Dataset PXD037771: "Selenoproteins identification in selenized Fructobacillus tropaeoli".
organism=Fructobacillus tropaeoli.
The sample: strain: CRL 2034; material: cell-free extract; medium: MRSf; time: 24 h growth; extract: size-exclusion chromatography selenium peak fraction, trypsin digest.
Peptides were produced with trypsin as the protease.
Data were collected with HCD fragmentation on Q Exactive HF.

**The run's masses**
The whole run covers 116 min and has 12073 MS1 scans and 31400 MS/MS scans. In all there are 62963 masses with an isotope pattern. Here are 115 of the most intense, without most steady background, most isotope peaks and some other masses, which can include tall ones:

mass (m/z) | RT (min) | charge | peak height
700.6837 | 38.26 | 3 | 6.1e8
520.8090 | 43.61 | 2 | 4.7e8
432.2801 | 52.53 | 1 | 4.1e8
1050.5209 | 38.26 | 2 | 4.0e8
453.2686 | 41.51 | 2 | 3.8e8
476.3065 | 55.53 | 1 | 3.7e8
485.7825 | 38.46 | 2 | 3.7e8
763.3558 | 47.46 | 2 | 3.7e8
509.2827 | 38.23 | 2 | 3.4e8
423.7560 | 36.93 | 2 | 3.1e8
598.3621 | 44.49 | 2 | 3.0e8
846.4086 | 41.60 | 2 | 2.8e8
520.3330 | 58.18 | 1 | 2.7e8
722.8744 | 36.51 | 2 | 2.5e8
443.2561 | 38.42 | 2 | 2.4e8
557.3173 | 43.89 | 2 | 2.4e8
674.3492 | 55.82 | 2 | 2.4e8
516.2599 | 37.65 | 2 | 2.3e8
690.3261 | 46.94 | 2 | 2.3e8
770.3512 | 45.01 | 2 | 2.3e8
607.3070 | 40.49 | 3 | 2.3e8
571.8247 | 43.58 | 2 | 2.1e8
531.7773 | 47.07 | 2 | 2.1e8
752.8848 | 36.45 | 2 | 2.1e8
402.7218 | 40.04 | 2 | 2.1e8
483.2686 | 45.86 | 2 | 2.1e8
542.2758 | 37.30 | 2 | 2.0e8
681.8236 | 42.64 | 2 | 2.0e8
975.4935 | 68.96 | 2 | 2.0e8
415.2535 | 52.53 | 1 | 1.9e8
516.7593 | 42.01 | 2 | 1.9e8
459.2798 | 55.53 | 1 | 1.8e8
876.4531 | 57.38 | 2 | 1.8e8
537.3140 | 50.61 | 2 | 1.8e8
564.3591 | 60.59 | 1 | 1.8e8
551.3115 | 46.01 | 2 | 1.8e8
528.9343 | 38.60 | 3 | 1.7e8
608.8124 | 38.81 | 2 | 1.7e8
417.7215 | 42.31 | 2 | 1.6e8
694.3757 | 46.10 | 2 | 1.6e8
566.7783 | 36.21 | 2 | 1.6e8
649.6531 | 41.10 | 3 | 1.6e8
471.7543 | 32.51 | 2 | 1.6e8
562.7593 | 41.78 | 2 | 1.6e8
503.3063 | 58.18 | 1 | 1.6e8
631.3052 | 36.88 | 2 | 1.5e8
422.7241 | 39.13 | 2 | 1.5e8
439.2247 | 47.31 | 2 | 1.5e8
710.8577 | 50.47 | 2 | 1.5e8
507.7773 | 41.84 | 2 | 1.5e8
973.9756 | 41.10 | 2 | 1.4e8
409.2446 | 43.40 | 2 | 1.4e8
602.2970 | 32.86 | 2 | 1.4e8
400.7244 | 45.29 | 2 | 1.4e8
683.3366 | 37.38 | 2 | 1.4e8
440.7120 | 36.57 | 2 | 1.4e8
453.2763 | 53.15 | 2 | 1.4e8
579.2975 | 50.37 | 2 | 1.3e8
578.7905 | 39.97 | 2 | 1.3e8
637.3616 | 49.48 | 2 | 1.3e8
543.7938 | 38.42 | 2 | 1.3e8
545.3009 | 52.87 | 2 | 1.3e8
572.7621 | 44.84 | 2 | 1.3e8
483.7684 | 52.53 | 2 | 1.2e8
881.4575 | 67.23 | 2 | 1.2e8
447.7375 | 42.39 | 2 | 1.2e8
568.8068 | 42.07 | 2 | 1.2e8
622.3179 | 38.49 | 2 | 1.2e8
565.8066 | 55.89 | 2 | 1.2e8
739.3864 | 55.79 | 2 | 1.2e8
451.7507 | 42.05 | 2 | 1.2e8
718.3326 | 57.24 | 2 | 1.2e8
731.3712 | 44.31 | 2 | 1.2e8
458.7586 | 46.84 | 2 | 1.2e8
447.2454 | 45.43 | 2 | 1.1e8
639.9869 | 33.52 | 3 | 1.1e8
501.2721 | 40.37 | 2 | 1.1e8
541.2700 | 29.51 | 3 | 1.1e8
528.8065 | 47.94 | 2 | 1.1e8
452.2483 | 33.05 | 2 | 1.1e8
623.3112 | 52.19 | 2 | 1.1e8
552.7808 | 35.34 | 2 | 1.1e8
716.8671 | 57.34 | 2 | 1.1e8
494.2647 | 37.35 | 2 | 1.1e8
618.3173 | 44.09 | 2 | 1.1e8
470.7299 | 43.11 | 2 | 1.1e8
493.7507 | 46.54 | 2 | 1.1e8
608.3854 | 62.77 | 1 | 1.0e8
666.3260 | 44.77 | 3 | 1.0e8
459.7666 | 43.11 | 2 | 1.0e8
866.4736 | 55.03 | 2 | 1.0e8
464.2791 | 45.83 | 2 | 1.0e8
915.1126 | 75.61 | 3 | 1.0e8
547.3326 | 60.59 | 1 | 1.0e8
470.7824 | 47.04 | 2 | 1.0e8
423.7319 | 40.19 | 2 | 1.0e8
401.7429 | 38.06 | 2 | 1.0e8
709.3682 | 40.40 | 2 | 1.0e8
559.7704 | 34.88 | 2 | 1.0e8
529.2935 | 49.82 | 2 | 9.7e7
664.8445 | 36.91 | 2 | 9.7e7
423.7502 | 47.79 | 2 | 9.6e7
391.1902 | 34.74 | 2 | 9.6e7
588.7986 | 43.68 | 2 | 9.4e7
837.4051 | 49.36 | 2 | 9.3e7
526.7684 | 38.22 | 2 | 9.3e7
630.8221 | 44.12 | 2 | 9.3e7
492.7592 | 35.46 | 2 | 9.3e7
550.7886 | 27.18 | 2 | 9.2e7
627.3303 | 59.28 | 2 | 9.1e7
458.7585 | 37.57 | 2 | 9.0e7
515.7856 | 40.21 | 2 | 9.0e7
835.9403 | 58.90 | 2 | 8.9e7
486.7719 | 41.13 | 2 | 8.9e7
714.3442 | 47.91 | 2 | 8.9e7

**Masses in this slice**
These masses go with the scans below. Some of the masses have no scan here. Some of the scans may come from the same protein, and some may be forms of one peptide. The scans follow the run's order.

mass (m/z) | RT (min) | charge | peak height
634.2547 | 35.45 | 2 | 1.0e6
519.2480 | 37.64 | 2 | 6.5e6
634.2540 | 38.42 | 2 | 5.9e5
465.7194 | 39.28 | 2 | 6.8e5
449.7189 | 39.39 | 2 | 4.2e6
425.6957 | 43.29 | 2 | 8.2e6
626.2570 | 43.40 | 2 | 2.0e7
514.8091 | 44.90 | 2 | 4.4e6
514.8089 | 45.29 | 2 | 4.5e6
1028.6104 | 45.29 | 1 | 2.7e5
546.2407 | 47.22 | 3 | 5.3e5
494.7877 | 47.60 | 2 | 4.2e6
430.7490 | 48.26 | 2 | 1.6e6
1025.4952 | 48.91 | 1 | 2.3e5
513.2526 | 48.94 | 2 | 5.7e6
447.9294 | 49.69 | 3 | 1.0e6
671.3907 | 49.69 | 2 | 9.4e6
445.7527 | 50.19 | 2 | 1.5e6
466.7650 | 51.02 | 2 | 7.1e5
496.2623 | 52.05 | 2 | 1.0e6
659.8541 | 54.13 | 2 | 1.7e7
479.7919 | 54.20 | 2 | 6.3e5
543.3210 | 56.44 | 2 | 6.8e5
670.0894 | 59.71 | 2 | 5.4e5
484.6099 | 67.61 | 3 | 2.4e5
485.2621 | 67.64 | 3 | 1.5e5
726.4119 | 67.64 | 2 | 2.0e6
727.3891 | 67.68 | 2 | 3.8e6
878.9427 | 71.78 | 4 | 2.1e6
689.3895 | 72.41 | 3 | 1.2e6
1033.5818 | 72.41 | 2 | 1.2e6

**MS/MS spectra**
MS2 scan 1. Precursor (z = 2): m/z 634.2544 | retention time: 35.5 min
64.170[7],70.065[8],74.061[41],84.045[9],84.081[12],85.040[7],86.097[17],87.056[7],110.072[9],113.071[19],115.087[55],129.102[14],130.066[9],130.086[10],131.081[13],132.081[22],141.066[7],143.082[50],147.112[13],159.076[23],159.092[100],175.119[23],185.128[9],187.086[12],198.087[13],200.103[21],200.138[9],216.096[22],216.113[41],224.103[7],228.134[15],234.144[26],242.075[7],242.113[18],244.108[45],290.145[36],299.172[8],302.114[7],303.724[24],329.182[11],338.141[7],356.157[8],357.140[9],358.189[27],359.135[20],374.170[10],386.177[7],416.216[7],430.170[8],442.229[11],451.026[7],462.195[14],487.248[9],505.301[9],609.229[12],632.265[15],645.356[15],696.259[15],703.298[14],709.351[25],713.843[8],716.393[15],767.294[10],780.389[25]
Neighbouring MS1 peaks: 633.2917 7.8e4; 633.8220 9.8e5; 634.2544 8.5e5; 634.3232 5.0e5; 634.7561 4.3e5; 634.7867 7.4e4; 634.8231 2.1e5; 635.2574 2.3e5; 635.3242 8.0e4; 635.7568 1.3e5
Assigned peaks:
175.119,y1
290.145,y2
462.195,y4
609.229,y5
696.259,y6
767.294,y7
143.082,b2
200.103,b3
386.177,b4
632.265,y6-CH4SO
703.298,y7-CH4SO
115.087,a2
358.189,a4
359.135,internal-GWD
430.170,internal-AGWD
159.092,W immonium
What it could be:
1) AAGWDASM[+15.9949]GDDR | 0.99
Source protein: ABC transporter ATP-binding protein (FTRO_0070210, A0A3F3HC81)

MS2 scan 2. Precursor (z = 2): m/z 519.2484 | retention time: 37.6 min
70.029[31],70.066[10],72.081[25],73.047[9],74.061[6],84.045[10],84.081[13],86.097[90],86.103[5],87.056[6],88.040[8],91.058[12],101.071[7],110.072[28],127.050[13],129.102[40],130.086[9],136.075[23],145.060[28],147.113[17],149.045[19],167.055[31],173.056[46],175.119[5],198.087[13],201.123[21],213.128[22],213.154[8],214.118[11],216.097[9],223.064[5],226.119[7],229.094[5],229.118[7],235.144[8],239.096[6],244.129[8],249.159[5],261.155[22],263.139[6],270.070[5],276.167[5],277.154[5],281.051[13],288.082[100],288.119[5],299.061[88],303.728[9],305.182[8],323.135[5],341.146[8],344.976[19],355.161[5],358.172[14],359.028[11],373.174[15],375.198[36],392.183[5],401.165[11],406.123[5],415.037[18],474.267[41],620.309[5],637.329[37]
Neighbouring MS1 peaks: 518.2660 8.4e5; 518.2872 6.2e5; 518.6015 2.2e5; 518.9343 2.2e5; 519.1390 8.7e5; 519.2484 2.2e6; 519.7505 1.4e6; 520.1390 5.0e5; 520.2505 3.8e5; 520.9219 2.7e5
Assigned peaks:
147.113,y1
261.155,y2
375.198,y3
474.267,y4
637.329,y5
173.056,b2
288.082,b3
401.165,b4
129.102,y1-H2O
130.086,y1-NH3
244.129,y2-NH3
358.172,y3-NH3
620.309,y5-NH3
270.070,b3-H2O
88.040,a1
145.060,a2
373.174,a4
201.123,internal-DL-CO
214.118,internal-VN
229.094,internal-NN
229.118,internal-DL
235.144,internal-YV-CO
249.159,internal-LY-CO
263.139,internal-YV
277.154,internal-LY
392.183,internal-DLY
72.081,V immonium
84.081,K-NH3 immonium
86.097,L/I immonium
87.056,N immonium
136.075,Y immonium
What it could be:
1) N[+0.9840]GDLYVNNK | 0.98
Source protein: Signal peptidase I (sip3, A0A3F3H534)

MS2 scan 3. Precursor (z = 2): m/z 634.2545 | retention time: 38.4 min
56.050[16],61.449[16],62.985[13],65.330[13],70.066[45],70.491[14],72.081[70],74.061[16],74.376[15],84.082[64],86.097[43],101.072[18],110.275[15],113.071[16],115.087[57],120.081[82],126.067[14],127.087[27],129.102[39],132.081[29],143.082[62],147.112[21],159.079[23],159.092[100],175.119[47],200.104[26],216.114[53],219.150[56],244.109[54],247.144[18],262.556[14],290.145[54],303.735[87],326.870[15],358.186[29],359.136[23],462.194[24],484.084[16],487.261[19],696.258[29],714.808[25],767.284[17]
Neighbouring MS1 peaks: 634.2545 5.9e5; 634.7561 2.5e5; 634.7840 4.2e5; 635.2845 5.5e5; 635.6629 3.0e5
Same precursor as scan 1, but 3 min later. The peaks in common include scan 1's b2, b3, y1, y2, y4, y6 and y7.
Assigned peaks:
175.119,y1
290.145,y2
462.194,y4
696.258,y6
767.284,y7
143.082,b2
200.104,b3
115.087,a2
359.136,internal-GWD
159.092,W immonium
What it could be:
1) AAGWDASM[+15.9949]GDDR | 0.99
Source protein: ABC transporter ATP-binding protein (FTRO_0070210, A0A3F3HC81)

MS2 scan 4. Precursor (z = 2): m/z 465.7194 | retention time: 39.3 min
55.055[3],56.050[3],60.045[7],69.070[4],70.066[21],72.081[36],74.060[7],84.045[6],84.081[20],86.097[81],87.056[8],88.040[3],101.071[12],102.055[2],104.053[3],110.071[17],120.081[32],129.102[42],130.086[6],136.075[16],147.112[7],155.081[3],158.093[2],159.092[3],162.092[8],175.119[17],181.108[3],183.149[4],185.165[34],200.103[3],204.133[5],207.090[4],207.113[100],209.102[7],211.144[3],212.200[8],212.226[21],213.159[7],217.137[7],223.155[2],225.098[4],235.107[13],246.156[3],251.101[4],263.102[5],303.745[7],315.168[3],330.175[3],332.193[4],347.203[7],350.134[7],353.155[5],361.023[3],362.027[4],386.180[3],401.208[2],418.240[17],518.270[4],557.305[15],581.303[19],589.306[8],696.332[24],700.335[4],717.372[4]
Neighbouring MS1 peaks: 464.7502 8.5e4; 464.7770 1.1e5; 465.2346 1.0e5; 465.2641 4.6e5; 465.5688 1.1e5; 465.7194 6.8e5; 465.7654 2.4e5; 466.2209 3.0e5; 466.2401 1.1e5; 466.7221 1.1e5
Assigned peaks:
175.119,y1
246.156,y2
347.203,y3
418.240,y4
581.303,y5
696.332,y6
235.107,b2
350.134,b3
158.093,y1-NH3
330.175,y3-NH3
60.045,a1
207.113,a2
74.060,T immonium
88.040,D immonium
120.081,F immonium
136.075,Y immonium
What it could be:
1) SFDYATAR | 0.99
Source protein: Ribosomal RNA small subunit methyltransferase G (gidB, A0A3F3H1J6)

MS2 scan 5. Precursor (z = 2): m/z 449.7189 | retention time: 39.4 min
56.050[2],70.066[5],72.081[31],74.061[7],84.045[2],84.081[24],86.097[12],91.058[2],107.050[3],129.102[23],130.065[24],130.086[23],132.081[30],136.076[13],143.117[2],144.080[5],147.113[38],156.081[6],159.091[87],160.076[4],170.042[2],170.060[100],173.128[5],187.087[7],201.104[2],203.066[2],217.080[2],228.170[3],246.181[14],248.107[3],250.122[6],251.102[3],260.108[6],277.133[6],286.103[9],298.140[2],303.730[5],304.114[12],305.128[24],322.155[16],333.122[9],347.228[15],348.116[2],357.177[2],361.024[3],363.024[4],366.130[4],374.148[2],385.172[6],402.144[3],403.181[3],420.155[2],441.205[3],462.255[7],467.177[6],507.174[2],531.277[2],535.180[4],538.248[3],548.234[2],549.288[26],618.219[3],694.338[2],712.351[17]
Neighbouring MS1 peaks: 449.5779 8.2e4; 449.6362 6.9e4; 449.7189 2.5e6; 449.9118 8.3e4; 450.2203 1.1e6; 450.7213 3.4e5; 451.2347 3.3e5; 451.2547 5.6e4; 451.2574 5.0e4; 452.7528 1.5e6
Assigned peaks:
147.113,y1
246.181,y2
347.228,y3
462.255,y4
549.288,y5
712.351,y6
129.102,y1-H2O
130.086,y1-NH3
228.170,y2-H2O
531.277,y5-H2O
694.338,y6-H2O
322.155,a2
441.205,precursor-NH3 2+
203.066,internal-SD
217.080,internal-DT
251.102,internal-YS
286.103,internal-SDT-H2O
304.114,internal-SDT
348.116,internal-YSD-H2O
366.130,internal-YSD
403.181,internal-SDTV
467.177,internal-YSDT
72.081,V immonium
74.061,T immonium
84.081,K-NH3 immonium
136.076,Y immonium
159.091,W immonium
What it could be:
1) WYSDTVK | 0.99
Source protein: Signal peptidase I (sip3, A0A3F3H534)

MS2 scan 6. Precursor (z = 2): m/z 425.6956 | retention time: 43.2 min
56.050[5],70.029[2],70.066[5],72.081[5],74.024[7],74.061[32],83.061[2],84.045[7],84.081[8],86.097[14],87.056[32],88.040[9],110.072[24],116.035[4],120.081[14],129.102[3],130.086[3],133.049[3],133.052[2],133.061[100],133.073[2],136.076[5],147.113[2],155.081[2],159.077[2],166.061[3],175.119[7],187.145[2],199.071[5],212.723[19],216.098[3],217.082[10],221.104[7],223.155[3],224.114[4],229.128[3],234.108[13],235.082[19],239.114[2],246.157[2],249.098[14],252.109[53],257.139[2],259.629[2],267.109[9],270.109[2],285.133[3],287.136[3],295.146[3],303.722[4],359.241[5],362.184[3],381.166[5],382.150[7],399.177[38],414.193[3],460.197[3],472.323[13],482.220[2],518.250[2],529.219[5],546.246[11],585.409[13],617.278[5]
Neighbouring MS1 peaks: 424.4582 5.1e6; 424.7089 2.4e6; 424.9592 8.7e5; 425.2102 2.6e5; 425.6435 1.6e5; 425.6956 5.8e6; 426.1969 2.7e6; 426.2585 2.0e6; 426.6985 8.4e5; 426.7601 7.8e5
Assigned peaks:
133.061,y1
234.108,y2
252.109,b2
399.177,b3
546.246,b4
617.278,b5
116.035,y1-NH3
216.098,y2-H2O
217.082,y2-NH3
287.136,y3-H2O
235.082,b2-NH3
381.166,b3-H2O
382.150,b3-NH3
529.219,b4-NH3
87.056,a1
224.114,a2
518.250,a4
257.139,internal-HF-CO
285.133,internal-HF
295.146,internal-FF
74.061,T immonium
110.072,H immonium
120.081,F immonium
What it could be:
1) NHFFATN | 0.99
Source protein: Signal peptidase I (sip3, A0A3F3H534)

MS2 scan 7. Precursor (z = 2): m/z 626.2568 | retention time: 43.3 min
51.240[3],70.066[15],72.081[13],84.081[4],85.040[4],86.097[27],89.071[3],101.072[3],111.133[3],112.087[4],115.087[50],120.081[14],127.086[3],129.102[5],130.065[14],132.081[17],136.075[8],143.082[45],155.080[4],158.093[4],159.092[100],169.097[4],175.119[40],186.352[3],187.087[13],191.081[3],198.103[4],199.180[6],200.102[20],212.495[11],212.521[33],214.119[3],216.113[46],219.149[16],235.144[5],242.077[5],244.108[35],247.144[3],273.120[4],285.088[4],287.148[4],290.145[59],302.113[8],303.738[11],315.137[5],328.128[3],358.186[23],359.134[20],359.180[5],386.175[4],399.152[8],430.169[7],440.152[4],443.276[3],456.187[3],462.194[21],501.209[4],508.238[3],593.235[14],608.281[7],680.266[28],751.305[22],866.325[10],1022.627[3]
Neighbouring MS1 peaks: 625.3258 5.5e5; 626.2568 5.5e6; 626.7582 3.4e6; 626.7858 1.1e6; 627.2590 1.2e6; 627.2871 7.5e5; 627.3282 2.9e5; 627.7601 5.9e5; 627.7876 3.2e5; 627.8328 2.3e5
Against scan 1, the neutral mass is about 16.00 Da lighter. The peaks in common include scan 1's b2, b3, y1, y2 and y4. Shifted by that mass: that scan's y5 to 593.235, y6 to 680.266, y7 to 751.305.
Assigned peaks:
175.119,y1
290.145,y2
462.194,y4
593.235,y5
680.266,y6
751.305,y7
866.325,y8
143.082,b2
200.102,b3
501.209,b5
158.093,y1-NH3
273.120,y2-NH3
115.087,a2
216.113,internal-GW-CO
244.108,internal-GW
302.113,internal-WD
359.134,internal-GWD
430.169,internal-AGWD
112.087,R-NH3 immonium
159.092,W immonium
What it could be:
1) AAGWDASMGDDR | 0.99
Source protein: ABC transporter ATP-binding protein (FTRO_0070210, A0A3F3HC81)

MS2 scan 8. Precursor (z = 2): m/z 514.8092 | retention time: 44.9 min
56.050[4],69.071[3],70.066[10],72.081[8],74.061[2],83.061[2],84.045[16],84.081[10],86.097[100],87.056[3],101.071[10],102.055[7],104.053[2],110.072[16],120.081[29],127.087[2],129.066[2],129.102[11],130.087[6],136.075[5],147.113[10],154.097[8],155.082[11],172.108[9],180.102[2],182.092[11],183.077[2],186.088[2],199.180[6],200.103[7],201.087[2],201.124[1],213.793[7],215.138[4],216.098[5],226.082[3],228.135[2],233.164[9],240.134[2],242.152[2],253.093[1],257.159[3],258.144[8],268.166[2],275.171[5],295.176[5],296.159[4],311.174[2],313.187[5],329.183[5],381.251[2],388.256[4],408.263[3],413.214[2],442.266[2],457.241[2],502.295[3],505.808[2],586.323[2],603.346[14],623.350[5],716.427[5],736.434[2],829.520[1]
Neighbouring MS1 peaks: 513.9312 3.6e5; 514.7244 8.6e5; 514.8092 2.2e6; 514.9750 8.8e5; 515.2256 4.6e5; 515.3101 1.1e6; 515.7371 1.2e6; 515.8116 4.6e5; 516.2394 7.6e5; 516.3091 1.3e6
Assigned peaks:
147.113,y1
388.256,y3
502.295,y5
603.346,y6
716.427,y7
313.187,b3
129.102,y1-H2O
130.087,y1-NH3
586.323,y6-NH3
295.176,b3-H2O
296.159,b3-NH3
408.263,b4-H2O
623.350,b7-H2O
505.808,precursor-H2O 2+
216.098,internal-TGG
329.183,internal-LTGG
74.061,T immonium
84.045,Q-NH3 immonium
84.081,K-NH3 immonium
86.097,L/I immonium
101.071,Q immonium
What it could be:
1) ALQLTGGQLK | 0.35
2) ALQTLGGQLK | 0.15
3) ALQTLGGLQK | 0.15
4) AQLTLGGQLK | 0.10
The order of two neighbouring residues is in doubt.

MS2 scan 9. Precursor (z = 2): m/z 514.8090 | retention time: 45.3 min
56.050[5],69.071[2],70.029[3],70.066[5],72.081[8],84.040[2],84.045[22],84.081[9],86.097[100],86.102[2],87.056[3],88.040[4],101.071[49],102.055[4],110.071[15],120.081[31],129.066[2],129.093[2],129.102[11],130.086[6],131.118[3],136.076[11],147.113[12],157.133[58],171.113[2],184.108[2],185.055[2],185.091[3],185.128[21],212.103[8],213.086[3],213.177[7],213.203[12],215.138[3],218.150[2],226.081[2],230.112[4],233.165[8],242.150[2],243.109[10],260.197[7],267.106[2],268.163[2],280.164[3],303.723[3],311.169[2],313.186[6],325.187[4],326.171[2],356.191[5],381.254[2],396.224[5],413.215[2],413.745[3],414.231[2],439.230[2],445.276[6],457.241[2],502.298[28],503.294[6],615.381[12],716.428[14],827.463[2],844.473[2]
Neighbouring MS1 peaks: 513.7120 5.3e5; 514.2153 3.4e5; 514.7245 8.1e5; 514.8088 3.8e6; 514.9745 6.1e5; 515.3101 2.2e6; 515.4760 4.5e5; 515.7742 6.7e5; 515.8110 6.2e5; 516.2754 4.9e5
Assigned peaks:
147.113,y1
260.197,y2
445.276,y4
502.298,y5
615.381,y6
716.428,y7
185.128,b2
313.186,b3
414.231,b4
129.102,y1-H2O
130.086,y1-NH3
827.463,y8-NH3
413.745,y8-H2O 2+
396.224,b4-H2O
157.133,a2
171.113,internal-LG
212.103,internal-QT-H2O
215.138,internal-TL
230.112,internal-QT
242.150,internal-LQ
243.109,internal-GGQ
356.191,internal-LGGQ
84.045,Q-NH3 immonium
84.081,K-NH3 immonium
86.097,L/I immonium
101.071,Q immonium
What it could be:
1) ALQTLGGQLK | 0.99
Source protein: Ribosomal RNA small subunit methyltransferase G (gidB, A0A3F3H1J6)

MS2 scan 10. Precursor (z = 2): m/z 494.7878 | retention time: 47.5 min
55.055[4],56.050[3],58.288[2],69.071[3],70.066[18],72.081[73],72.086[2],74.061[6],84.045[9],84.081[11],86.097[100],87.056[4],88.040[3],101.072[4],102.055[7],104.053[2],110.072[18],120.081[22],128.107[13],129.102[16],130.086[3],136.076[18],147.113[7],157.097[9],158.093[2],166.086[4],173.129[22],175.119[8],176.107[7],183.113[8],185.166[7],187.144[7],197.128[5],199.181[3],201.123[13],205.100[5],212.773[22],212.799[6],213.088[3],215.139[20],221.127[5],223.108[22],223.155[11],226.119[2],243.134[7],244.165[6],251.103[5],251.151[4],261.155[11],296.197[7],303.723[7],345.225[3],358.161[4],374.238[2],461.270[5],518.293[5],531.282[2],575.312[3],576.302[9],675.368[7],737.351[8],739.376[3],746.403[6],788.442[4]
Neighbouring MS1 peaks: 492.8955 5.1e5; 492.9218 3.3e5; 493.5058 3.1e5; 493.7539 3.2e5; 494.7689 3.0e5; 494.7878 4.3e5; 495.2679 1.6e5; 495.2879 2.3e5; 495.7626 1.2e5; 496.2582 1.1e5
Assigned peaks:
147.113,y1
261.155,y2
374.238,y3
461.270,y4
576.302,y5
675.368,y6
788.442,y7
201.123,b2
129.102,y1-H2O
130.086,y1-NH3
183.113,b2-H2O
296.197,b3-H2O
173.129,a2
187.144,internal-TL-CO
197.128,internal-TL-H2O
215.139,internal-TL
72.081,V immonium
74.061,T immonium
84.081,K-NH3 immonium
86.097,L/I immonium
87.056,N immonium
88.040,D immonium
What it could be:
1) VTLVDSLNK | 0.99
Source protein: Ribosomal RNA small subunit methyltransferase G (gidB, A0A3F3H1J6)

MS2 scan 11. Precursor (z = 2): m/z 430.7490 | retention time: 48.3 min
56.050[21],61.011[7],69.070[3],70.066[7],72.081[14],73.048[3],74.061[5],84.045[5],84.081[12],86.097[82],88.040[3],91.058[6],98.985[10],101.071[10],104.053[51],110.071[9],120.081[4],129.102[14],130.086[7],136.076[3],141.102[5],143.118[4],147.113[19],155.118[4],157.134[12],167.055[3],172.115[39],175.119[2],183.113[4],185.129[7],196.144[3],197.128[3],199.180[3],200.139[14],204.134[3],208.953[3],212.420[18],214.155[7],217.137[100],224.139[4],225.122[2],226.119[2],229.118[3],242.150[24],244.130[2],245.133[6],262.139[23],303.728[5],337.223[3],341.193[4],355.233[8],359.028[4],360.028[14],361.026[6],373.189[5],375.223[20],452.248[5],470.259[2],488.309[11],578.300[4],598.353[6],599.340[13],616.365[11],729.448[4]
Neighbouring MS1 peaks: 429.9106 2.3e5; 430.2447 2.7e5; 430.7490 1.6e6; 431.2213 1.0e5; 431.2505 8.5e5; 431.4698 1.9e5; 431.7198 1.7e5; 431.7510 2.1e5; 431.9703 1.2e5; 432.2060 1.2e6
Assigned peaks:
147.113,y1
262.139,y2
375.223,y3
488.309,y4
616.365,y5
729.448,y6
245.133,b2
373.189,b3
129.102,y1-H2O
130.086,y1-NH3
244.130,y2-H2O
598.353,y5-H2O
599.340,y5-NH3
217.137,a2
214.155,internal-IQ-CO
229.118,internal-ID
242.150,internal-IQ
355.233,internal-IQI
470.259,internal-QIID
84.045,Q-NH3 immonium
84.081,K-NH3 immonium
86.097,L/I immonium
88.040,D immonium
101.071,Q immonium
104.053,M immonium
What it could be:
1) MIQIIDK | 0.99
Source protein: Ribosomal RNA small subunit methyltransferase G (gidB, A0A3F3H1J6)

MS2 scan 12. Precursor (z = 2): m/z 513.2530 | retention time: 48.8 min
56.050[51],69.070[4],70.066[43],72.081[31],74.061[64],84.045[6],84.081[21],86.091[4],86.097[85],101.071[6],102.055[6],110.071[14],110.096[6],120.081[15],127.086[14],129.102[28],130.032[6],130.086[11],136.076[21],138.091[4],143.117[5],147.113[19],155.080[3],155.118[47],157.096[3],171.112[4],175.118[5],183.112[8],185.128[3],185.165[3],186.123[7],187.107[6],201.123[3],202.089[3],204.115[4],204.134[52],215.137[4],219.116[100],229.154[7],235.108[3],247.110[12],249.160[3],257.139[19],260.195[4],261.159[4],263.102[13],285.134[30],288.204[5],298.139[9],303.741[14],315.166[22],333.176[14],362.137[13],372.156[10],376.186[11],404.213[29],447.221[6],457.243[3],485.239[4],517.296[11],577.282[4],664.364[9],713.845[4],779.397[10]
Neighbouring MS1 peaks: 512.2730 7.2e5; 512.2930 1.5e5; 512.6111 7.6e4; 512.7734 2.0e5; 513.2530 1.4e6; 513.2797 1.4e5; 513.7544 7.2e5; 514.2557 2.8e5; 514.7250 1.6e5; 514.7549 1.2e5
Assigned peaks:
147.113,y1
204.134,y2
333.176,y3
404.213,y4
517.296,y5
664.364,y6
779.397,y7
247.110,b2
362.137,b3
129.102,y1-H2O
130.086,y1-NH3
186.123,y2-H2O
187.107,y2-NH3
315.166,y3-H2O
183.112,b2-CH4SO
298.139,b3-CH4SO
219.116,a2
185.128,internal-LA
235.108,internal-DF-CO
261.159,internal-FL
263.102,internal-DF
376.186,internal-DFL
447.221,internal-DFLA
72.081,V immonium
84.045,E-H2O immonium
84.081,K-NH3 immonium
86.097,L/I immonium
102.055,E immonium
120.081,F immonium
What it could be:
1) M[+15.9949]VDFLAEGK | 0.99
Source protein: ABC transporter ATP-binding protein (FTRO_0070210, A0A3F3HC81)

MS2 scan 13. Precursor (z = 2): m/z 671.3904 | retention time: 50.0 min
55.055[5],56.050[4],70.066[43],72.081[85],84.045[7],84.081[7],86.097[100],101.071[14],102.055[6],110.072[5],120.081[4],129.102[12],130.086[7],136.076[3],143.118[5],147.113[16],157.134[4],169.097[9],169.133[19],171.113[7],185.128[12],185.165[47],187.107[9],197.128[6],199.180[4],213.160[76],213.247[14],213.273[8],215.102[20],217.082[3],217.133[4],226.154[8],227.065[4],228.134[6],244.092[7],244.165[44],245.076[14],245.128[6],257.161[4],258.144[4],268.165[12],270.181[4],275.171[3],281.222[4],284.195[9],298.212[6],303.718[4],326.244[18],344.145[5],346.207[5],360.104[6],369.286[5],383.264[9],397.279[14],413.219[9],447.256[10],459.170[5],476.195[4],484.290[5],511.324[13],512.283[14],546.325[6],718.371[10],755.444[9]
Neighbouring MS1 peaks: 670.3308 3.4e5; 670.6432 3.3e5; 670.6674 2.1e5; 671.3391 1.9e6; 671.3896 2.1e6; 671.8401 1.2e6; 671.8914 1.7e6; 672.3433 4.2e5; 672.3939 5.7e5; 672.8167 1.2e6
Assigned peaks:
147.113,y1
275.171,y2
346.207,y3
447.256,y4
546.325,y5
718.371,y7
213.160,b2
326.244,b3
397.279,b4
129.102,y1-H2O
130.086,y1-NH3
257.161,y2-H2O
258.144,y2-NH3
185.165,a2
369.286,a4
143.118,internal-AV-CO
157.134,internal-IA-CO
171.113,internal-AV
185.128,internal-IA
187.107,internal-DV-CO
215.102,internal-DV
228.134,internal-VQ
284.195,internal-IAV
298.212,internal-LIA
72.081,V immonium
84.045,Q-NH3 immonium
84.081,K-NH3 immonium
86.097,L/I immonium
101.071,Q immonium
What it could be:
1) VLIAVQGDVTAQK | 0.99
Source protein: ABC transporter ATP-binding protein (FTRO_0070210, A0A3F3HC81)

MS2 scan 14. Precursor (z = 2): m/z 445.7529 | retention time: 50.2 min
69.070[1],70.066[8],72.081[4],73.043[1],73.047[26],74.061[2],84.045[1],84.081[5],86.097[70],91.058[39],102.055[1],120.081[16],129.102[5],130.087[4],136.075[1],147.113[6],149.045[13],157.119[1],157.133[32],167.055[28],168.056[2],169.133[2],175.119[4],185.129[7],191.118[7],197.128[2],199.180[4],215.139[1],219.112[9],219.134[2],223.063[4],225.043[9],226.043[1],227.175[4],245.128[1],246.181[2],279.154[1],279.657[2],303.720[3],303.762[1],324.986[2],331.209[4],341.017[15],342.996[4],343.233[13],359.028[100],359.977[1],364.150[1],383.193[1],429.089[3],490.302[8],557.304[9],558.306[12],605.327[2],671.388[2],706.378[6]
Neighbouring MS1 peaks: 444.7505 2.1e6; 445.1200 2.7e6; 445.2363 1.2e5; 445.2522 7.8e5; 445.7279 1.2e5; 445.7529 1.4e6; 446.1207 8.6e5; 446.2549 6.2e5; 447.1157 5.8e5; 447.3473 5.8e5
Assigned peaks:
147.113,y1
246.181,y2
343.233,y3
490.302,y4
605.327,y5
706.378,y6
185.129,b2
129.102,y1-H2O
130.087,y1-NH3
383.193,b4-H2O
157.133,a2
364.150,internal-TDF
70.066,P immonium
72.081,V immonium
74.061,T immonium
84.081,K-NH3 immonium
86.097,L/I immonium
120.081,F immonium
What it could be:
1) ALTDFPVK | 0.99
Source protein: tRNA N6-adenosine threonylcarbamoyltransferase (tsaD, A0ABN9YR07)

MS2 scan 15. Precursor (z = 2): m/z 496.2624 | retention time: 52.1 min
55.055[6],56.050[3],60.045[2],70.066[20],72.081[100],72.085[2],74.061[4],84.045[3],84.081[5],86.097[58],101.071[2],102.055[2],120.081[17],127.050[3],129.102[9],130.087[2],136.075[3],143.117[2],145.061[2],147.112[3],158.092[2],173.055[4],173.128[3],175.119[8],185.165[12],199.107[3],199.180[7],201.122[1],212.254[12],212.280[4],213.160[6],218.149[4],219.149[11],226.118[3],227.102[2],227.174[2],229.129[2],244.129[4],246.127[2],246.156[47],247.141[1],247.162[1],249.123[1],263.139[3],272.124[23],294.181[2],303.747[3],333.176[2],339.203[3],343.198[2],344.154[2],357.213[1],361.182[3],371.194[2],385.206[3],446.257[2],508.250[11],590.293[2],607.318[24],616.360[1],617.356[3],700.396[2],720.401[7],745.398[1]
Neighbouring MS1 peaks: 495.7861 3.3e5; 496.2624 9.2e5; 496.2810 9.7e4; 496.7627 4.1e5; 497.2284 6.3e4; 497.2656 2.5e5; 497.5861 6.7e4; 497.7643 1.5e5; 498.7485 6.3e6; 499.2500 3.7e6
Assigned peaks:
175.119,y1
246.156,y2
361.182,y3
508.250,y4
607.318,y5
720.401,y6
173.055,b2
272.124,b3
385.206,b4
158.092,y1-NH3
229.129,y2-NH3
344.154,y3-NH3
590.293,y5-NH3
145.061,a2
244.129,a3
357.213,a4
185.165,internal-VI-CO
213.160,internal-VI
72.081,V immonium
86.097,L/I immonium
120.081,F immonium
What it could be:
1) GDVIVFDAR | 0.99
Source protein: Signal peptidase I (sip3, A0A3F3H534)

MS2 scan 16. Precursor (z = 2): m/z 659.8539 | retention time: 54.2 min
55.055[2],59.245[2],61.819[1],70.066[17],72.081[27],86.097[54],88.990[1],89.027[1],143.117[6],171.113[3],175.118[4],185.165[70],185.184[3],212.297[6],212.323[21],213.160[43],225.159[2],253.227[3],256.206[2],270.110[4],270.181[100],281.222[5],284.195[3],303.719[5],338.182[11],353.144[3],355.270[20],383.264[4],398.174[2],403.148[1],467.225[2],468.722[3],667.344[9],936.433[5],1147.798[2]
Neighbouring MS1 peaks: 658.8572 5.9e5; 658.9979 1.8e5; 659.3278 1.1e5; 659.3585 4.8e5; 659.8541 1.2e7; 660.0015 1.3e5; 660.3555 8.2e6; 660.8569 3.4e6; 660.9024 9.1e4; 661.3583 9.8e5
Assigned peaks:
175.118,y1
338.182,y2
467.225,y3
667.344,y5
936.433,y8
468.722,y8 2+
213.160,b2
270.181,b3
383.264,b4
185.165,a2
355.270,a4
143.117,internal-IG-CO
171.113,internal-IG
270.110,internal-PGD
284.195,internal-IGL
70.066,P immonium
72.081,V immonium
86.097,L/I immonium
What it could be:
1) VIGLPGDTVEYR | 0.99
Source protein: Signal peptidase I (sip3, A0A3F3H534)

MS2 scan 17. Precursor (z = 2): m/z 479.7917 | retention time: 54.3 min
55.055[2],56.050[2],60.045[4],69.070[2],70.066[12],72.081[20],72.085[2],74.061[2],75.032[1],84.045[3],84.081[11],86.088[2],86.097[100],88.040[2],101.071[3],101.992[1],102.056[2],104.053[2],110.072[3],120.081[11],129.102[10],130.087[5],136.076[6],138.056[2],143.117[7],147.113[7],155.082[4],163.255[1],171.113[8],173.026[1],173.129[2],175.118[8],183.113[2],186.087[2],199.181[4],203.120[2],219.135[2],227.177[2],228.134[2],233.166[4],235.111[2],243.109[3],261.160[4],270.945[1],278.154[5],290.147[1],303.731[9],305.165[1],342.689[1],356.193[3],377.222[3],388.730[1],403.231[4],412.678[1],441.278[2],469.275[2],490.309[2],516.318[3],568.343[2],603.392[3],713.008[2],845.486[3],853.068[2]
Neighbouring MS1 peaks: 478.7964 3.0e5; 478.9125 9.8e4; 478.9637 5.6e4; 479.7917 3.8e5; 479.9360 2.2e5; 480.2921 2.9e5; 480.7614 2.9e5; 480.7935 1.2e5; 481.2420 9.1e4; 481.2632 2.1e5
Assigned peaks:
147.113,y1
278.154,y2
377.222,y3
490.309,y4
603.392,y5
845.486,y8
171.113,b2
228.134,b3
356.193,b4
469.275,b5
129.102,y1-H2O
130.087,y1-NH3
143.117,a2
186.087,internal-GQ
199.181,internal-LL-CO
227.177,internal-LL
243.109,internal-GGQ
72.081,V immonium
84.045,Q-NH3 immonium
84.081,K-NH3 immonium
86.097,L/I immonium
101.071,Q immonium
104.053,M immonium
What it could be:
1) LGGQLLVMK | 0.99
Source protein: Ribosomal RNA small subunit methyltransferase G (gidB, A0A3F3H1J6)

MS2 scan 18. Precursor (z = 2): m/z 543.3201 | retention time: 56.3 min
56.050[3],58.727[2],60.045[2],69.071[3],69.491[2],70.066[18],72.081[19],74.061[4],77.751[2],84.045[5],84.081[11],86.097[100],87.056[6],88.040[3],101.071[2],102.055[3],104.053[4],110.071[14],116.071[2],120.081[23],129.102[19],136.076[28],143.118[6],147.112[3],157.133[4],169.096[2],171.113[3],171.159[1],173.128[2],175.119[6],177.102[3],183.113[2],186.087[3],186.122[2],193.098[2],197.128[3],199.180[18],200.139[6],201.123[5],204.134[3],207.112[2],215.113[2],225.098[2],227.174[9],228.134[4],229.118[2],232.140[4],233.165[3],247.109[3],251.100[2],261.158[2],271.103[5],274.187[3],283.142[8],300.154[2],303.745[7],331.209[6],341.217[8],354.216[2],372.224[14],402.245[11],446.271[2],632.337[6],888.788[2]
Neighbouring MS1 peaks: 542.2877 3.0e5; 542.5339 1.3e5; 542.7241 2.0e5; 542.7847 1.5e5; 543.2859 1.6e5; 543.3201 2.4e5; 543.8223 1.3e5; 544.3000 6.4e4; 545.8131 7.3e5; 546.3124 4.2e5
Assigned peaks:
147.112,y1
204.134,y2
372.224,y4
632.337,y6
227.174,b2
341.217,b3
129.102,y1-H2O
186.122,y2-H2O
354.216,y4-H2O
199.180,a2
169.096,internal-PA
200.139,internal-LN-CO
228.134,internal-LN
70.066,P immonium
84.081,K-NH3 immonium
86.097,L/I immonium
87.056,N immonium
136.076,Y immonium
What it could be:
1) LLNLPYPAGK | 0.98
Source protein: tRNA N6-adenosine threonylcarbamoyltransferase (tsaD, A0ABN9YR07)

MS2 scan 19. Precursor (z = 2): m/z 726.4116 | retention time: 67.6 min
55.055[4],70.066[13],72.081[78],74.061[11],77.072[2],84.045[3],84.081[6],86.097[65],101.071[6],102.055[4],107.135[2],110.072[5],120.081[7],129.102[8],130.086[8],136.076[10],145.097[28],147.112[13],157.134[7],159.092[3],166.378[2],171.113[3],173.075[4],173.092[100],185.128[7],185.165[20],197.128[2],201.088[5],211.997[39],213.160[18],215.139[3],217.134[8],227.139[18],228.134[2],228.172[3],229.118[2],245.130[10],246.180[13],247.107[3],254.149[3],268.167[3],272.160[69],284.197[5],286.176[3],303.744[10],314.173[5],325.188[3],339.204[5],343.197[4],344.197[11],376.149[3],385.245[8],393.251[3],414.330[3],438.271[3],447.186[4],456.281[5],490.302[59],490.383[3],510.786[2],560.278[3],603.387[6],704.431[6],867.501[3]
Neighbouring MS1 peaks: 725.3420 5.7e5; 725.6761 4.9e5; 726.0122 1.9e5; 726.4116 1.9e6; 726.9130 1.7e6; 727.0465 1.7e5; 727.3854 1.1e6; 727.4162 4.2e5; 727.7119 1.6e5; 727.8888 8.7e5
Assigned peaks:
147.112,y1
246.180,y2
393.251,y3
490.302,y4
603.387,y5
704.431,y6
867.501,y7
173.092,b2
272.160,b3
385.245,b4
456.281,b5
129.102,y1-H2O
130.086,y1-NH3
228.172,y2-H2O
254.149,b3-H2O
438.271,b5-H2O
74.061,a1
145.097,a2
157.134,internal-LA-CO
171.113,internal-AV
185.128,internal-LA
185.165,internal-VL-CO
197.128,internal-TL-H2O
201.088,internal-AE
213.160,internal-VL
215.139,internal-TL
217.134,internal-PF-CO
245.130,internal-PF
284.197,internal-AVL
314.173,internal-LAE
344.197,internal-PFV
70.066,P immonium
72.081,V immonium
84.045,E-H2O immonium
84.081,K-NH3 immonium
86.097,L/I immonium
102.055,E immonium
120.081,F immonium
136.076,Y immonium
What it could be:
1) TAVLAEYTLPFVK | 0.99
Source protein: Ribosomal RNA small subunit methyltransferase G (gidB, A0A3F3H1J6)

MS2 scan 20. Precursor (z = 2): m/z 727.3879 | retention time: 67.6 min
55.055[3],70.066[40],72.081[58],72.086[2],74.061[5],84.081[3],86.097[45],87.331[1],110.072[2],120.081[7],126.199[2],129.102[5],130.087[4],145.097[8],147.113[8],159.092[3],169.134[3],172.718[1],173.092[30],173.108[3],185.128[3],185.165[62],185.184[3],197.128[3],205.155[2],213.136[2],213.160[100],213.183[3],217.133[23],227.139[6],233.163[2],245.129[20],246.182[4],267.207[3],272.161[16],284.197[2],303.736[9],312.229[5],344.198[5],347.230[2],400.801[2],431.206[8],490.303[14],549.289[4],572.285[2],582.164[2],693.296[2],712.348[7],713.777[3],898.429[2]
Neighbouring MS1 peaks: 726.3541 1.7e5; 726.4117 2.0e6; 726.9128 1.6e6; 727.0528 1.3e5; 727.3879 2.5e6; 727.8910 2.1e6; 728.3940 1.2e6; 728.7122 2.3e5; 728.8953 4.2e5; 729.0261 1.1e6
Relative to scan 5, the neutral mass is about 555.34 Da heavier. The peaks in common include that scan's y1, y2, y3, y5 and y6.
Assigned peaks:
147.113,y1
246.182,y2
347.230,y3
549.289,y5
712.348,y6
898.429,y7
213.160,b2
312.229,b3
129.102,y1-H2O
130.087,y1-NH3
185.165,a2
169.134,internal-VP-CO
197.128,internal-VP
217.133,internal-PF-CO
245.129,internal-PF
344.198,internal-VPF
431.206,internal-PFW
70.066,P immonium
72.081,V immonium
74.061,T immonium
84.081,K-NH3 immonium
86.097,L/I immonium
120.081,F immonium
159.092,W immonium
What it could be:
1) VIVPFWYSDTVK | 0.99
Source protein: Signal peptidase I (sip3, A0A3F3H534)

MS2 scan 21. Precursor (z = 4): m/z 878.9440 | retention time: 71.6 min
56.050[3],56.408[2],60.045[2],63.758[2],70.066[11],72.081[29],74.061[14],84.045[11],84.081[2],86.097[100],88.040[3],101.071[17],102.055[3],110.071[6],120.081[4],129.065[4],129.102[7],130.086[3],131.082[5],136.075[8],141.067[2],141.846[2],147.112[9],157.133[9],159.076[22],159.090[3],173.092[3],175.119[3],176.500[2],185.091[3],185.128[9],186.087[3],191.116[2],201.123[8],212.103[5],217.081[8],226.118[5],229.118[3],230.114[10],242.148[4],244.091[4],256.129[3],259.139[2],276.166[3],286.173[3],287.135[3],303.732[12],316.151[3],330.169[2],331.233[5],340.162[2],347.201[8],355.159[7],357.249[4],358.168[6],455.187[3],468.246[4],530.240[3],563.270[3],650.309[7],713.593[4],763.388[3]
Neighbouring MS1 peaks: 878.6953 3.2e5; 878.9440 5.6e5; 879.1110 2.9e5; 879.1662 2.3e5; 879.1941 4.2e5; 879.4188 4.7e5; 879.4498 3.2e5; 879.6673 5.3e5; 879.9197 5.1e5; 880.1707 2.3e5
Assigned peaks:
175.119,y1
276.166,y2
347.201,y3
563.270,y5
650.309,y6
763.388,y7
185.128,b2
286.173,b3
530.240,b5
259.139,y2-NH3
330.169,y3-NH3
157.133,a2
131.082,internal-TG-CO
141.067,internal-TG-H2O
159.076,internal-TG
173.092,internal-AT
186.087,internal-GQ
201.123,internal-VT
212.103,internal-QT-H2O
217.081,internal-TD
229.118,internal-EV
230.114,internal-QT
242.148,internal-IQ
287.135,internal-QTG
60.045,S immonium
72.081,V immonium
74.061,T immonium
84.045,E-H2O immonium
86.097,L/I immonium
88.040,D immonium
101.071,Q immonium
102.055,E immonium
110.071,H immonium
What it could be:
1) LATDEGLEVTDIQTGQGNLEDHLLSVLSTDATR at M+1 | 0.85
Source protein: ABC transporter ATP-binding protein (FTRO_0070210, A0A3F3HC81)

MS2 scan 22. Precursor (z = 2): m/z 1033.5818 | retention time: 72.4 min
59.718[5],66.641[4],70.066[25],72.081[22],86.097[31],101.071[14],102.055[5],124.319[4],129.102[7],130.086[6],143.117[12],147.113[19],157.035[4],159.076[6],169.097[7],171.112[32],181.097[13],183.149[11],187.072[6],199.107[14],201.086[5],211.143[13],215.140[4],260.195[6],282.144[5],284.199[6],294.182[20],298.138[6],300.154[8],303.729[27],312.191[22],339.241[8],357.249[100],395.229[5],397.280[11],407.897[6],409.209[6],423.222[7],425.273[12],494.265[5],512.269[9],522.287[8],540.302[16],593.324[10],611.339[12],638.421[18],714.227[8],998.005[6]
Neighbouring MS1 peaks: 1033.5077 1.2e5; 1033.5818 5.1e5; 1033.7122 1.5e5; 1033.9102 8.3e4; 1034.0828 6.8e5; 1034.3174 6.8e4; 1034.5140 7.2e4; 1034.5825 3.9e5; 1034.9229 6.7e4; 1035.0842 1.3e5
Assigned peaks:
147.113,y1
260.195,y2
357.249,y3
638.421,y6
171.112,b2
300.154,b3
611.339,b6
129.102,y1-H2O
130.086,y1-NH3
282.144,b3-H2O
593.324,b6-H2O
143.117,a2
169.097,internal-PA
181.097,internal-PT-H2O
183.149,internal-IP-CO
199.107,internal-PT
201.086,internal-AE
211.143,internal-IP
215.140,internal-TL
294.182,internal-PTL-H2O
298.138,internal-AEP
312.191,internal-PTL
425.273,internal-PTLI
540.302,internal-PTLID
70.066,P immonium
72.081,V immonium
86.097,L/I immonium
102.055,E immonium
What it could be:
1) VAEPTLIDIGSGAGFPAIPLK | 0.90
Source protein: Ribosomal RNA small subunit methyltransferase G (gidB, A0A3F3H1J6)

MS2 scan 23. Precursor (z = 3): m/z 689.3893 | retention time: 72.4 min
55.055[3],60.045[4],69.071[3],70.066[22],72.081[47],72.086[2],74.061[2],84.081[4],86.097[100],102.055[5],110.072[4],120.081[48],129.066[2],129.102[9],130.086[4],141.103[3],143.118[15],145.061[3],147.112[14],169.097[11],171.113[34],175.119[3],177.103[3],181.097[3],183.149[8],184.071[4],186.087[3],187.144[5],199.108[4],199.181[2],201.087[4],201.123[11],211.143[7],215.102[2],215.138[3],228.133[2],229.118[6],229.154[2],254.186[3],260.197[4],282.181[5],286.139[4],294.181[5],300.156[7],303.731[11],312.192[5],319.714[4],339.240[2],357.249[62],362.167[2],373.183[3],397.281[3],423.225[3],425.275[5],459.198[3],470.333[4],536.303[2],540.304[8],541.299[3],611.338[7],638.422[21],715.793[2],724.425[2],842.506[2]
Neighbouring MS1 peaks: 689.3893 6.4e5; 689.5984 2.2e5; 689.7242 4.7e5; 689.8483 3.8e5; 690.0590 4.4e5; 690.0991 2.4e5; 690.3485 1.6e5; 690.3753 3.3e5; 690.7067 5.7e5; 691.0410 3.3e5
The same neutral mass as scan 22, in a different charge state and at about the same time. Shared peaks include scan 22's b2, b3, b6, y1, y2, y3 and y6.
Assigned peaks:
147.112,y1
74.061,y1 2+
260.197,y2
357.249,y3
470.333,y4
638.422,y6
319.714,y6 2+
842.506,y8
171.113,b2
300.156,b3
611.338,b6
724.425,b7
129.102,y1-H2O
130.086,y1-NH3
339.240,y3-H2O
143.118,a2
129.066,internal-GA
141.103,internal-PA-CO
145.061,internal-GS
169.097,internal-PA
181.097,internal-PT-H2O
183.149,internal-IP-CO
186.087,internal-GAG
187.144,internal-TL-CO
199.108,internal-PT
201.087,internal-AE
201.123,internal-ID-CO
211.143,internal-IP
215.138,internal-TL
229.118,internal-ID
282.181,internal-PAI
286.139,internal-DIG
294.181,internal-PTL-H2O
312.192,internal-PTL
373.183,internal-AGFP
425.275,internal-PTLI
540.304,internal-PTLID
60.045,S immonium
70.066,P immonium
72.081,V immonium
84.081,K-NH3 immonium
86.097,L/I immonium
102.055,E immonium
120.081,F immonium
What it could be:
1) VAEPTLIDIGSGAGFPAIPLK | 0.99
Source protein: Ribosomal RNA small subunit methyltransferase G (gidB, A0A3F3H1J6)

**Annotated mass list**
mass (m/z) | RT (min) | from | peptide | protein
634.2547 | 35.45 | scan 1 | AAGWDASM[+15.9949]GDDR | ABC transporter ATP-binding protein (A0A3F3HC81)
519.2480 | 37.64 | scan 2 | N[+0.9840]GDLYVNNK | sip3
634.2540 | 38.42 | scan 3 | AAGWDASM[+15.9949]GDDR | ABC transporter ATP-binding protein (A0A3F3HC81)
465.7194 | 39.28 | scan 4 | SFDYATAR | gidB
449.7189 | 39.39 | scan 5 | WYSDTVK | sip3
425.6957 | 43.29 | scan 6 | NHFFATN | sip3
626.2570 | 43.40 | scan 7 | AAGWDASMGDDR | ABC transporter ATP-binding protein (A0A3F3HC81)
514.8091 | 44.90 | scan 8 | ALQLTGGQLK (only a guess) | -
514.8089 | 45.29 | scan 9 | ALQTLGGQLK | gidB
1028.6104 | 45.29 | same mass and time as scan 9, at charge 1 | ALQTLGGQLK | gidB
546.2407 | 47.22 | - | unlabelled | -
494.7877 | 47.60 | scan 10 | VTLVDSLNK | gidB
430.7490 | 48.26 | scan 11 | MIQIIDK | gidB
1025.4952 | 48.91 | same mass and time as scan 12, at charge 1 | M[+15.9949]VDFLAEGK | ABC transporter ATP-binding protein (A0A3F3HC81)
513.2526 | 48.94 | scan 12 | M[+15.9949]VDFLAEGK | ABC transporter ATP-binding protein (A0A3F3HC81)
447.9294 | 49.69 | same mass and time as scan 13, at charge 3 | VLIAVQGDVTAQK | ABC transporter ATP-binding protein (A0A3F3HC81)
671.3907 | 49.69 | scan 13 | VLIAVQGDVTAQK | ABC transporter ATP-binding protein (A0A3F3HC81)
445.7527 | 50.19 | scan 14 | ALTDFPVK | tsaD
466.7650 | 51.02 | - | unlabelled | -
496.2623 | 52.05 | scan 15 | GDVIVFDAR | sip3
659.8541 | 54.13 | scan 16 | VIGLPGDTVEYR | sip3
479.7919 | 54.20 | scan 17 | LGGQLLVMK | gidB
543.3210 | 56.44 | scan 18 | LLNLPYPAGK | tsaD
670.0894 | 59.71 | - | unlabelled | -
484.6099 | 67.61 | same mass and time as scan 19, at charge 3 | TAVLAEYTLPFVK | gidB
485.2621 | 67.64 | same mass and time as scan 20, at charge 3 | VIVPFWYSDTVK | sip3
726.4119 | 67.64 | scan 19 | TAVLAEYTLPFVK | gidB
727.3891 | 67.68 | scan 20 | VIVPFWYSDTVK | sip3
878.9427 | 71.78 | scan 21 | LATDEGLEVTDIQTGQGNLEDHLLSVLSTDATR at M+1 | ABC transporter ATP-binding protein (A0A3F3HC81)
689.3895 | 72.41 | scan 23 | VAEPTLIDIGSGAGFPAIPLK | gidB
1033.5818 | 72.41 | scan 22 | VAEPTLIDIGSGAGFPAIPLK | gidB

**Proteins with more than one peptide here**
- Scans 1, 3, 7, 12, 13 and 21: 4 peptides of ABC transporter ATP-binding protein (FTRO_0070210, A0A3F3HC81). These scans cover residues 215-223, 242-266 and 270-302 of its 303 residues.
- Scans 2, 5, 6, 15, 16 and 20: 6 peptides of Signal peptidase I (sip3, A0A3F3H534). These scans cover residues 63-71, 88-108, 186-197 and 205-211 of its 211 residues.
- Scans 4, 9, 10, 11, 17, 19, 22 and 23: 7 peptides of Ribosomal RNA small subunit methyltransferase G (gidB, A0A3F3H1J6). These scans cover residues 72-92, 100-108, 144-151, 156-177, 191-200 and 214-220 of its 240 residues.
- Scans 14 and 18: 2 peptides of tRNA N6-adenosine threonylcarbamoyltransferase (tsaD, A0ABN9YR07). These scans cover residues 172-181 and 255-262 of its 344 residues.